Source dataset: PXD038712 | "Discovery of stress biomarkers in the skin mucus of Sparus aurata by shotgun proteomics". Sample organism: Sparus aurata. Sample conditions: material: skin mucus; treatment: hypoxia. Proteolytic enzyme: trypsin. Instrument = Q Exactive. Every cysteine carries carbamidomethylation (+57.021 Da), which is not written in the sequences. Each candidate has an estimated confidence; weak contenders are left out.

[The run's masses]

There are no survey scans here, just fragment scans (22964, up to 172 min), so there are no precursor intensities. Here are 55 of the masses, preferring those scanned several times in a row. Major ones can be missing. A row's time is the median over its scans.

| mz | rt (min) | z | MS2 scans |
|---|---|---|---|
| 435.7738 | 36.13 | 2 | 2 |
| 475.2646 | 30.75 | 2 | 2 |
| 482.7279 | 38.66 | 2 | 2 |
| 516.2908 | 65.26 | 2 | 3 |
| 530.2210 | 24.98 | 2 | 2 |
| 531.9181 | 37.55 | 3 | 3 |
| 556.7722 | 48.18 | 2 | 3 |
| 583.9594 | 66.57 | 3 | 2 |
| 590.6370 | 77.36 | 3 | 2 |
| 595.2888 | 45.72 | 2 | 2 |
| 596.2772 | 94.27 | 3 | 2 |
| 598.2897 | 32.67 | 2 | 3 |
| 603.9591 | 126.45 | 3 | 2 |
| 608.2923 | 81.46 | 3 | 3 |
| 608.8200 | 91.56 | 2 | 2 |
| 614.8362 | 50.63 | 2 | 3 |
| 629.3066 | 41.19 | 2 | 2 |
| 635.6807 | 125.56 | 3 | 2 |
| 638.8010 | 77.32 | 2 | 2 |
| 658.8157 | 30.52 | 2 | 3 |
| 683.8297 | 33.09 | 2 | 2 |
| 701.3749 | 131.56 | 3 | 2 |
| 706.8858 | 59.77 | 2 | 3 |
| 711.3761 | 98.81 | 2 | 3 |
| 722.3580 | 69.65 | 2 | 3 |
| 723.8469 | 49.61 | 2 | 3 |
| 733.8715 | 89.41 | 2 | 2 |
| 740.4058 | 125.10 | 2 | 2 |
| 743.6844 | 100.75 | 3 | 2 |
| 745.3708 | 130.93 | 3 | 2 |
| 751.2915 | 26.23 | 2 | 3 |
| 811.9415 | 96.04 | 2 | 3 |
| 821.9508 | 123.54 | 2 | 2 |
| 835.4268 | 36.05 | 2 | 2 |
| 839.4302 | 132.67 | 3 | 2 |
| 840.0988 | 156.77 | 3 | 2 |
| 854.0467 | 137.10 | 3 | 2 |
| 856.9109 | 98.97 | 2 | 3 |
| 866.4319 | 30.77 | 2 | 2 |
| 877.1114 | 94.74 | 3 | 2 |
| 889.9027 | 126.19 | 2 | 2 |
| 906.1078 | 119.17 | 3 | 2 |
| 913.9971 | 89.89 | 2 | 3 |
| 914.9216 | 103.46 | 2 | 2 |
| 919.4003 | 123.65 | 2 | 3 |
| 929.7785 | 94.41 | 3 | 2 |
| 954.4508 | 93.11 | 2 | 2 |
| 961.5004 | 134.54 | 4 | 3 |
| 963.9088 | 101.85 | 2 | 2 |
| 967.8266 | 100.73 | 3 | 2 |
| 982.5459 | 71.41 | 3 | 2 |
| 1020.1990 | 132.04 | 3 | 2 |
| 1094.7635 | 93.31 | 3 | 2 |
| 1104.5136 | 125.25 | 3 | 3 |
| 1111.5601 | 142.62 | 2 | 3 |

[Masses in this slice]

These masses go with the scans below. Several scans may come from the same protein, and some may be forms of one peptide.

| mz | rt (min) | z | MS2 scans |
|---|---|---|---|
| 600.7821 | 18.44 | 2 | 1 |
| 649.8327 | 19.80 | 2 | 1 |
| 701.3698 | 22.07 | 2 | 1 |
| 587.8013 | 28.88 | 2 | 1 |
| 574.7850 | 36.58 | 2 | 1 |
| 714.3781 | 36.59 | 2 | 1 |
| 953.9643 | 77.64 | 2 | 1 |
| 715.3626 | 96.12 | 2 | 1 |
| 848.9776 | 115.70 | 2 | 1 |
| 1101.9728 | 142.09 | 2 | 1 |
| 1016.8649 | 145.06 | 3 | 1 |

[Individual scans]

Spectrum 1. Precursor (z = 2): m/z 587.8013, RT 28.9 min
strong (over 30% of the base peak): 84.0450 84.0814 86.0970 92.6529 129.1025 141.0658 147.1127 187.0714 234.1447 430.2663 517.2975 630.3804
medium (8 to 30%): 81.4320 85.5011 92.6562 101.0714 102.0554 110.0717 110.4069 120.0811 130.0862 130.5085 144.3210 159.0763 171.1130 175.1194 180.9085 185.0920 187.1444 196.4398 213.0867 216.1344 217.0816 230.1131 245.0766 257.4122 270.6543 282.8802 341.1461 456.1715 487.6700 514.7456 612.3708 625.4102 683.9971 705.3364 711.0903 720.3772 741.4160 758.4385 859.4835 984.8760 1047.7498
Peak assignments: 147.1127 is y1 +K, 234.1447 is y2 +S, 430.2663 is y4 +PV, 517.2975 is y5 +S, 630.3804 is y6 +L, 758.4385 is y7 +Q, 859.4835 is y8 +T, 187.0714 is b2 +AD, 129.1025 is y1-H2O, 130.0862 is y1-NH3, 216.1344 is y2-H2O, 612.3708 is y6-H2O, 741.4160 is y7-NH3, 159.0763 is a2, 185.0920 is internal-SP, 217.0816 is internal-DE-CO, 230.1131 is internal-TQ, 245.0766 is internal-DE, 84.0450 is E-H2O immonium, 84.0814 is K-NH3 immonium, 86.0970 is L/I immonium, 101.0714 is Q immonium, 102.0554 is E immonium
Best match: ADETQLSPVSK [99%]
Protein: Plectin b (LOC115567390, A0A671WSJ2)

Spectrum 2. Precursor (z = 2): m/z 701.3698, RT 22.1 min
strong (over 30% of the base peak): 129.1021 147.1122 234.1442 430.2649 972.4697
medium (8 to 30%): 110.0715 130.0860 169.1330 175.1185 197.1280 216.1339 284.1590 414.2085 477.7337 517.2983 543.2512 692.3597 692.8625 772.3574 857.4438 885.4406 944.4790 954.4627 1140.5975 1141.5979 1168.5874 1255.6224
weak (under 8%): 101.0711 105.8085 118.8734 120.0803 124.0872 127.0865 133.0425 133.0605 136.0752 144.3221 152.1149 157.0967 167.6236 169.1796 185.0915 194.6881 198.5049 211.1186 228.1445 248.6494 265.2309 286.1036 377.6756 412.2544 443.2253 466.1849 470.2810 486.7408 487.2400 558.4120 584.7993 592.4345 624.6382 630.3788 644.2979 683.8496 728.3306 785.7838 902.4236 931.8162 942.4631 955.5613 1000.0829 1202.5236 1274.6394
Relative to scan 1, this peptide measures about 227.14 Da heavier. Shared peaks include scan 1's y1, y2, y4, y5 and y6. Moved by the same mass: scan 1's b2 to 414.2085 (b4 here).
Peak assignments: 147.1122 is y1 +K, 234.1442 is y2 +S, 430.2649 is y4 +PV, 517.2983 is y5 +S, 630.3788 is y6 +L, 228.1445 is b2 +AR, 414.2085 is b4 +AD, 543.2512 is b5 +E, 644.2979 is b6 +T, 772.3574 is b7 +Q, 885.4406 is b8 +L, 443.2253 is b8++, 972.4697 is b9 +S, 486.7408 is b9++, 1168.5874 is b11 +PV, 584.7993 is b11++, 1255.6224 is b12 +S, 129.1021 is y1-H2O, 130.0860 is y1-NH3, 216.1339 is y2-H2O, 412.2544 is y4-H2O, 211.1186 is b2-NH3, 377.6756 is b7-H2O++, 954.4627 is b9-H2O, 477.7337 is b9-H2O++, 857.4438 is a8, 944.4790 is a9, 1140.5975 is a11, 692.3597 is prec-H2O++, 157.0967 is internal-SP-CO, 169.1330 is internal-PV-CO, 185.0915 is internal-SP, 197.1280 is internal-PV, 284.1590 is internal-SPV, 101.0711 is Q immonium, 487.2400 is b9++ iso1, 692.8625 is prec-H2O++ iso1, 1141.5979 is a11 iso1
Best match: ARADETQLSPVSK [99%]
Protein: Plectin b (LOC115567390, A0A671WSJ2)

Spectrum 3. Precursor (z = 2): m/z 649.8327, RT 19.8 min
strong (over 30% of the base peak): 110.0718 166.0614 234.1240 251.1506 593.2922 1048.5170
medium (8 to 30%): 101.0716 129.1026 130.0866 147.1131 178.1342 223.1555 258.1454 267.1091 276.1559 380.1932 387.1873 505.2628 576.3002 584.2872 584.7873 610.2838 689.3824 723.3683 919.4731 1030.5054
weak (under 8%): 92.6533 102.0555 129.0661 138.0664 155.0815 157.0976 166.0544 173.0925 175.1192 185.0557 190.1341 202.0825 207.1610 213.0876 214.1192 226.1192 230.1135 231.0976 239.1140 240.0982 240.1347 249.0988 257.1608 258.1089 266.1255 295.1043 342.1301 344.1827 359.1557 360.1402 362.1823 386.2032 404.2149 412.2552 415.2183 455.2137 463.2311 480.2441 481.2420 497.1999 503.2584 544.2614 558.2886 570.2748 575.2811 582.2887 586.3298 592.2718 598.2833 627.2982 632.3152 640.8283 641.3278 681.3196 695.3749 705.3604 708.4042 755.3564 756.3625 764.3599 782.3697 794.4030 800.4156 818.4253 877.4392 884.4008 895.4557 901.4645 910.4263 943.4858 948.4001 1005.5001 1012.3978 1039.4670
Peak assignments: 147.1131 is y1 +K, 276.1559 is y2 +E, 404.2149 is y3 +Q, 505.2628 is y4 +T, 576.3002 is y5 +A, 689.3824 is y6 +I, 818.4253 is y7 +E, 919.4731 is y8 +T, 1048.5170 is y9 +E, 593.2922 is y10++ +H, 251.1506 is b2 +LH, 380.1932 is b3 +E, 481.2420 is b4 +T, 610.2838 is b5 +E, 723.3683 is b6 +I, 794.4030 is b7 +A, 895.4557 is b8 +T, 129.1026 is y1-H2O, 130.0866 is y1-NH3, 258.1454 is y2-H2O, 386.2032 is y3-H2O, 387.1873 is y3-NH3, 558.2886 is y5-H2O, 800.4156 is y7-H2O, 901.4645 is y8-H2O, 1030.5054 is y9-H2O, 584.2872 is y10-H2O++, 463.2311 is b4-H2O, 592.2718 is b5-H2O, 705.3604 is b6-H2O, 877.4392 is b8-H2O, 1005.5001 is b9-H2O, 503.2584 is b9-H2O++, 223.1555 is a2, 582.2887 is a5, 695.3749 is a6, 640.8283 is prec-H2O++, 155.0815 is internal-AT-H2O, 173.0925 is internal-AT, 213.0876 is internal-ET-H2O, 230.1135 is internal-TQ, 231.0976 is internal-ET, 239.1140 is internal-HE-CO, 240.0982 is internal-QE-H2O, 249.0988 is internal-HE-H2O, 258.1089 is internal-QE, 267.1091 is internal-HE, 342.1301 is internal-ETE-H2O, 344.1827 is internal-TEI, 359.1557 is internal-TQE, 360.1402 is internal-ETE, 415.2183 is internal-TEIA, 497.1999 is internal-HETE, 101.0716 is Q immonium, 102.0555 is E immonium, 110.0718 is H immonium, 584.7873 is y10-H2O++ iso1, 641.3278 is prec-H2O++ iso1
Best match: LHETEIATQEK [99%]
Protein: Plectin b (LOC115567390, A0A671WSJ2)

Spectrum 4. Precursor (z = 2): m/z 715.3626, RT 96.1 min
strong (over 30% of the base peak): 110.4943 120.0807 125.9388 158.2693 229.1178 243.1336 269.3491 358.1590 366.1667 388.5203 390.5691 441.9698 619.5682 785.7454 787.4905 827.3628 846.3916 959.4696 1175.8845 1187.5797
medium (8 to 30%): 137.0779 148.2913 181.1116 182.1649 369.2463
Peak assignments: 846.3916 is y7, 959.4696 is y8 +L, 1187.5797 is y10 +DL, 243.1336 is b2 +LE, 358.1590 is b3 +D
Best match: LEDLLQDAVEER [90%]
Protein: Plectin b (LOC115567390, A0A671WSJ2)

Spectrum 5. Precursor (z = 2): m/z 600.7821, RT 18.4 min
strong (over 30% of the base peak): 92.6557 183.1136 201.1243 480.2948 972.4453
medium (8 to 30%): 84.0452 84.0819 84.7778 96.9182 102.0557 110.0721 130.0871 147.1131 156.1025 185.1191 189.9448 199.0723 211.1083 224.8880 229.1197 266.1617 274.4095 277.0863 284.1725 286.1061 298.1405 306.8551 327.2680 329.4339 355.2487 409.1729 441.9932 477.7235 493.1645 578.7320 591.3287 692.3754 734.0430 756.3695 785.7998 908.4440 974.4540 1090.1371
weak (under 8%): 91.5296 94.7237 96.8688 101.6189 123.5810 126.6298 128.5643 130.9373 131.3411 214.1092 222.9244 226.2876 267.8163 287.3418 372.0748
Peak assignments: 147.1131 is y1 +K, 284.1725 is y2 +H, 480.2948 is y4 +PV, 756.3695 is y6 +M(ox)E, 972.4453 is y8 +SE, 229.1197 is b2 +EV, 130.0871 is y1-NH3, 266.1617 is y2-H2O, 591.3287 is y5-H2O, 692.3754 is y6-CH4SO, 908.4440 is y8-CH4SO, 477.7235 is y8-H2O++, 211.1083 is b2-H2O, 298.1405 is b3-H2O, 102.0557 is a1, 201.1243 is a2, 277.0863 is internal-EM(ox), 493.1645 is internal-SEM(ox)E, 84.0452 is E-H2O immonium, 84.0819 is K-NH3 immonium, 110.0721 is H immonium
Best match: EVSEM(ox)EPVHK [99%]
Protein: Plectin b (LOC115567390, A0A671WSJ2)

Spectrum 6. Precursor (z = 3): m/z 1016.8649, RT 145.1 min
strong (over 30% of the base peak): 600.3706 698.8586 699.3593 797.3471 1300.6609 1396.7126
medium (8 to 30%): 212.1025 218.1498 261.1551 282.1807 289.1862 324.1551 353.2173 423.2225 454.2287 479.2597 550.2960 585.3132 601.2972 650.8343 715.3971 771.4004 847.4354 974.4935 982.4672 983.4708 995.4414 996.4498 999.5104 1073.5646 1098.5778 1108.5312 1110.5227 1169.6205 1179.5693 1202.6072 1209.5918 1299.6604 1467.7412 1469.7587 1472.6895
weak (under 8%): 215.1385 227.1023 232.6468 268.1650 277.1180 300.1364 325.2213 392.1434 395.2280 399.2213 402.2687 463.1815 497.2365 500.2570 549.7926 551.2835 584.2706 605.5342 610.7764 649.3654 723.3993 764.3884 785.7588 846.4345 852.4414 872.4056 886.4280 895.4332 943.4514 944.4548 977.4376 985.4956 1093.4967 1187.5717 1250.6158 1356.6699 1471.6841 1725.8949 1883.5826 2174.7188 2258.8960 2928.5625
Peak assignments: 218.1498 is y2 +AK, 289.1862 is y3 +A, 402.2687 is y4 +L, 600.3706 is y6 +PT, 715.3971 is y7 +D, 846.4345 is y8 +M, 974.4935 is y9 +Q, 1073.5646 is y10 +V, 1202.6072 is y11 +E, 1299.6604 is y12 +P, 1396.7126 is y13 +P, 698.8586 is y13++, 1467.7412 is y14 +A, 399.2213 is b4, 723.3993 is b7 +PNL, 852.4414 is b8 +E, 999.5104 is b9 +F, 1098.5778 is b10 +V, 1169.6205 is b11 +A, 1300.6609 is b12 +M, 212.1025 is internal-PN, 227.1023 is internal-PE, 277.1180 is internal-EF, 282.1807 is internal-PAL, 300.1364 is internal-AMP, 324.1551 is internal-PPE, 353.2173 is internal-PALA, 423.2225 is internal-PPEV, 454.2287 is internal-PNLE, 551.2835 is internal-PPEVQ, 601.2972 is internal-PNLEF, 699.3593 is y13++ iso1
Best match: LIGDPNLEFVAMPALAPPEVQMDPTLAAK [99%]
Protein: GTP-binding nuclear protein Ran (RAN, A0A671V8D0)
Another precursor seems to contribute: ITAFEDFVQSMDVAAFNK (2+, m/z 1016.99): 215.1385 is b2, 261.1551 is y2, 479.2597 is y4, 550.2960 is y5, 649.3654 is y6, 764.3884 is y7, 895.4332 is y8, 982.4672 is y9, 1110.5227 is y10, 1209.5918 is y11, 1471.6841 is y13

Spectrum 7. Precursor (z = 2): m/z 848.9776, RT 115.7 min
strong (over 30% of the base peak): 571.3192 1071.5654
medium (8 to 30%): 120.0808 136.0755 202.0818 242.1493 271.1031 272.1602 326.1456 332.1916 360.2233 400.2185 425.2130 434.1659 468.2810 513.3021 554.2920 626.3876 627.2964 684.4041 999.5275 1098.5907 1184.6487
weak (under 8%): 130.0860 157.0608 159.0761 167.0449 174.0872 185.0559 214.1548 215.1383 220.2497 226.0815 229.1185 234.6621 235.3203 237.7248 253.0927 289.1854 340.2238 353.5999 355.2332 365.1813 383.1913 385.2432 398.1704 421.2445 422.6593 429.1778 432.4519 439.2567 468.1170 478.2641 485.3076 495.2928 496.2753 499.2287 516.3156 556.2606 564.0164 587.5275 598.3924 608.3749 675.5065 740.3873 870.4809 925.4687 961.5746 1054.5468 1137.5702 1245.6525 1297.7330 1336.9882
Peak assignments: 332.1916 is y3 +NAK, 516.3156 is y5 +AI, 1071.5654 is y10, 1184.6487 is y11 +L, 1297.7330 is y12 +L, 159.0761 is b2 +TG, 272.1602 is b3 +L, 400.2185 is b4 +Q, 513.3021 is b5 +L, 626.3876 is b6 +L, 130.0860 is y1-NH3, 1054.5468 is y10-NH3, 383.1913 is b4-NH3, 495.2928 is b5-H2O, 496.2753 is b5-NH3, 608.3749 is b6-H2O, 485.3076 is a5, 598.3924 is a6, 355.2332 is internal-LQL, 556.2606 is internal-PLSEE, 627.2964 is internal-PLSEEA
Best match: TGLQLLPLSEEAINAK [90%]
Protein: Plectin b (LOC115567390, A0A671WSJ2)
Another precursor seems to contribute: NSSYFVEWIPNNVK (2+, m/z 848.92): 202.0818 is b2, 360.2233 is y3, 571.3192 is y5, 684.4041 is y6, 870.4809 is y7, 999.5275 is y8, 1098.5907 is y9, 1245.6525 is y10

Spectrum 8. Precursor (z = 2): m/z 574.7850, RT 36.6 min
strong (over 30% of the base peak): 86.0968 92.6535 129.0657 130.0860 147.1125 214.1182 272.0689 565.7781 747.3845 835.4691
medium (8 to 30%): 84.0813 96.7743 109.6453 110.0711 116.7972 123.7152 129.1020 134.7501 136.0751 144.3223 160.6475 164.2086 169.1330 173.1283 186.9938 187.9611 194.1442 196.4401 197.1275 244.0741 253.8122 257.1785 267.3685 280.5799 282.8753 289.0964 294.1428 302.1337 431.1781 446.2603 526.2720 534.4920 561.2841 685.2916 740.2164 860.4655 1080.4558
Peak assignments: 147.1125 is y1 +K, 446.2603 is y4 +EAV, 561.2841 is y5 +D, 747.3845 is y7 +SV, 860.4655 is y8 +L, 289.0964 is b2 +QC, 129.1020 is y1-H2O, 130.0860 is y1-NH3, 272.0689 is b2-NH3, 685.2916 is b6-H2O, 565.7781 is prec-H2O++, 302.1337 is internal-SVD, 431.1781 is internal-SVDE, 84.0813 is K-NH3 immonium, 86.0968 is L/I immonium
Best match: QCLSVDEAVK [99%]
Protein: Plectin b (LOC115567390, A0A671WSJ2)

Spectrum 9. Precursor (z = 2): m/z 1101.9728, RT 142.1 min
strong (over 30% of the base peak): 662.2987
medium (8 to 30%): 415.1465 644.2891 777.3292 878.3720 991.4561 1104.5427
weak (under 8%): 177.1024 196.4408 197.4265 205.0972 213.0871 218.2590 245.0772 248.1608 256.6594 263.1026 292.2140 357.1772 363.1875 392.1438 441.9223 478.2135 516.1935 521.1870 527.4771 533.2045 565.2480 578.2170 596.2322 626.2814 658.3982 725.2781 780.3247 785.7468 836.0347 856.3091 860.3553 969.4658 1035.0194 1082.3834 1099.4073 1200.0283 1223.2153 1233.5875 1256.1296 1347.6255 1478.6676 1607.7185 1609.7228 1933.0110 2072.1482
Peak assignments: 248.1608 is y2 +TK, 363.1875 is y3 +D, 478.2135 is y4 +D, 565.2480 is y5 +S, 662.2987 is y6 +P, 777.3292 is y7 +D, 878.3720 is y8 +T, 991.4561 is y9 +L, 1104.5427 is y10 +I, 1233.5875 is y11 +E, 1347.6255 is y12 +N, 1478.6676 is y13 +M, 1607.7185 is y14 +E, 205.0972 is b2 +GF, 596.2322 is b5 +FDE, 725.2781 is b6 +E, 856.3091 is b7 +M, 1099.4073 is b9 +NE, 644.2891 is y6-H2O, 860.3553 is y8-H2O, 578.2170 is b5-H2O, 1082.3834 is b9-NH3, 177.1024 is a2, 213.0871 is internal-DP, 245.0772 is internal-DE, 263.1026 is internal-FD, 357.1772 is internal-NEI, 392.1438 is internal-FDE, 415.1465 is internal-DPSD, 516.1935 is internal-PSDDT, 521.1870 is internal-FDEE
Best match: GFFDEEMNEILTDPSDDTK [99%]
Protein: Plectin b (LOC115567390, A0A671WSJ2)

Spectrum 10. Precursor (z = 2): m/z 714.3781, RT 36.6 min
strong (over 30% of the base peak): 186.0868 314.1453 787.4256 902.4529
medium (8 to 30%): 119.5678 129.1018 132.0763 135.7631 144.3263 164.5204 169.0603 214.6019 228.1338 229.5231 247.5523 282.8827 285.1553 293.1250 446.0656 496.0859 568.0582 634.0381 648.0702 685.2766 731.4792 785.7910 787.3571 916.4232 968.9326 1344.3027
Peak assignments: 787.4256 is y7, 902.4529 is y8 +D, 186.0868 is b2 +GQ, 285.1553 is b3 +V, 129.1018 is y1-H2O, 169.0603 is b2-NH3
Best match: GQVQLDPQTVQSK [90%]
Protein: ABR activator of RhoGEF and GTPase (ABR, A0A671YJU5)

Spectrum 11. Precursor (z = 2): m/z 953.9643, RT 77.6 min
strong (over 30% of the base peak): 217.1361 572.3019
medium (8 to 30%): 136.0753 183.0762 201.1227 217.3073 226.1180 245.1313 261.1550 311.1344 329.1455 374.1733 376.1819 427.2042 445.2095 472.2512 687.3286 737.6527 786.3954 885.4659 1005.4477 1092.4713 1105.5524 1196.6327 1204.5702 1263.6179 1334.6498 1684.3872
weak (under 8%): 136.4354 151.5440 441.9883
Peak assignments: 261.1550 is y2 +NK, 376.1819 is y3 +D, 572.3019 is y5 +PV, 687.3286 is y6 +D, 786.3954 is y7 +V, 885.4659 is y8 +V, 1105.5524 is y10 +GY, 1263.6179 is y12 +GT, 1334.6498 is y13 +A, 245.1313 is b2 +ML, 374.1733 is b3 +E, 445.2095 is b4 +A, 427.2042 is b4-H2O, 217.1361 is a2, 311.1344 is internal-EAQ-H2O, 329.1455 is internal-EAQ, 136.0753 is Y immonium
Best match: MLEAQAGTGYVVDPVDNK [99%]
Protein: Plectin b (LOC115567390, A0A671WSJ2)

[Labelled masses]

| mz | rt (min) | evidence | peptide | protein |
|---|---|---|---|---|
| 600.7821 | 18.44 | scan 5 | EVSEM(ox)EPVHK | Plectin b (A0A671WSJ2) |
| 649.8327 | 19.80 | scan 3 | LHETEIATQEK | Plectin b (A0A671WSJ2) |
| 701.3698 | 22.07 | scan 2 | ARADETQLSPVSK | Plectin b (A0A671WSJ2) |
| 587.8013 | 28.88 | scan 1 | ADETQLSPVSK | Plectin b (A0A671WSJ2) |
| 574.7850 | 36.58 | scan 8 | QCLSVDEAVK | Plectin b (A0A671WSJ2) |
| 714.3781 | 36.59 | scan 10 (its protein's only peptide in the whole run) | GQVQLDPQTVQSK | ABR (rests on one peptide) |
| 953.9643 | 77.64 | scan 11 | MLEAQAGTGYVVDPVDNK | Plectin b (A0A671WSJ2) |
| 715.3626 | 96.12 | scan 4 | LEDLLQDAVEER | Plectin b (A0A671WSJ2) |
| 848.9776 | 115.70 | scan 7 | TGLQLLPLSEEAINAK | Plectin b (A0A671WSJ2) |
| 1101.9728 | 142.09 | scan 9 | GFFDEEMNEILTDPSDDTK | Plectin b (A0A671WSJ2) |
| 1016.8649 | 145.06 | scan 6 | LIGDPNLEFVAMPALAPPEVQMDPTLAAK | RAN |

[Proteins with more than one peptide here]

- Scans 1, 2, 3, 4, 5, 7, 8, 9 and 11: 9 peptides of Plectin b (LOC115567390, A0A671WSJ2). These scans cover residues 610-622, 795-806, 2462-2472, 3053-3062, 3101-3118, 3249-3264, 3449-3458 and 4107-4125 of its 4581 residues.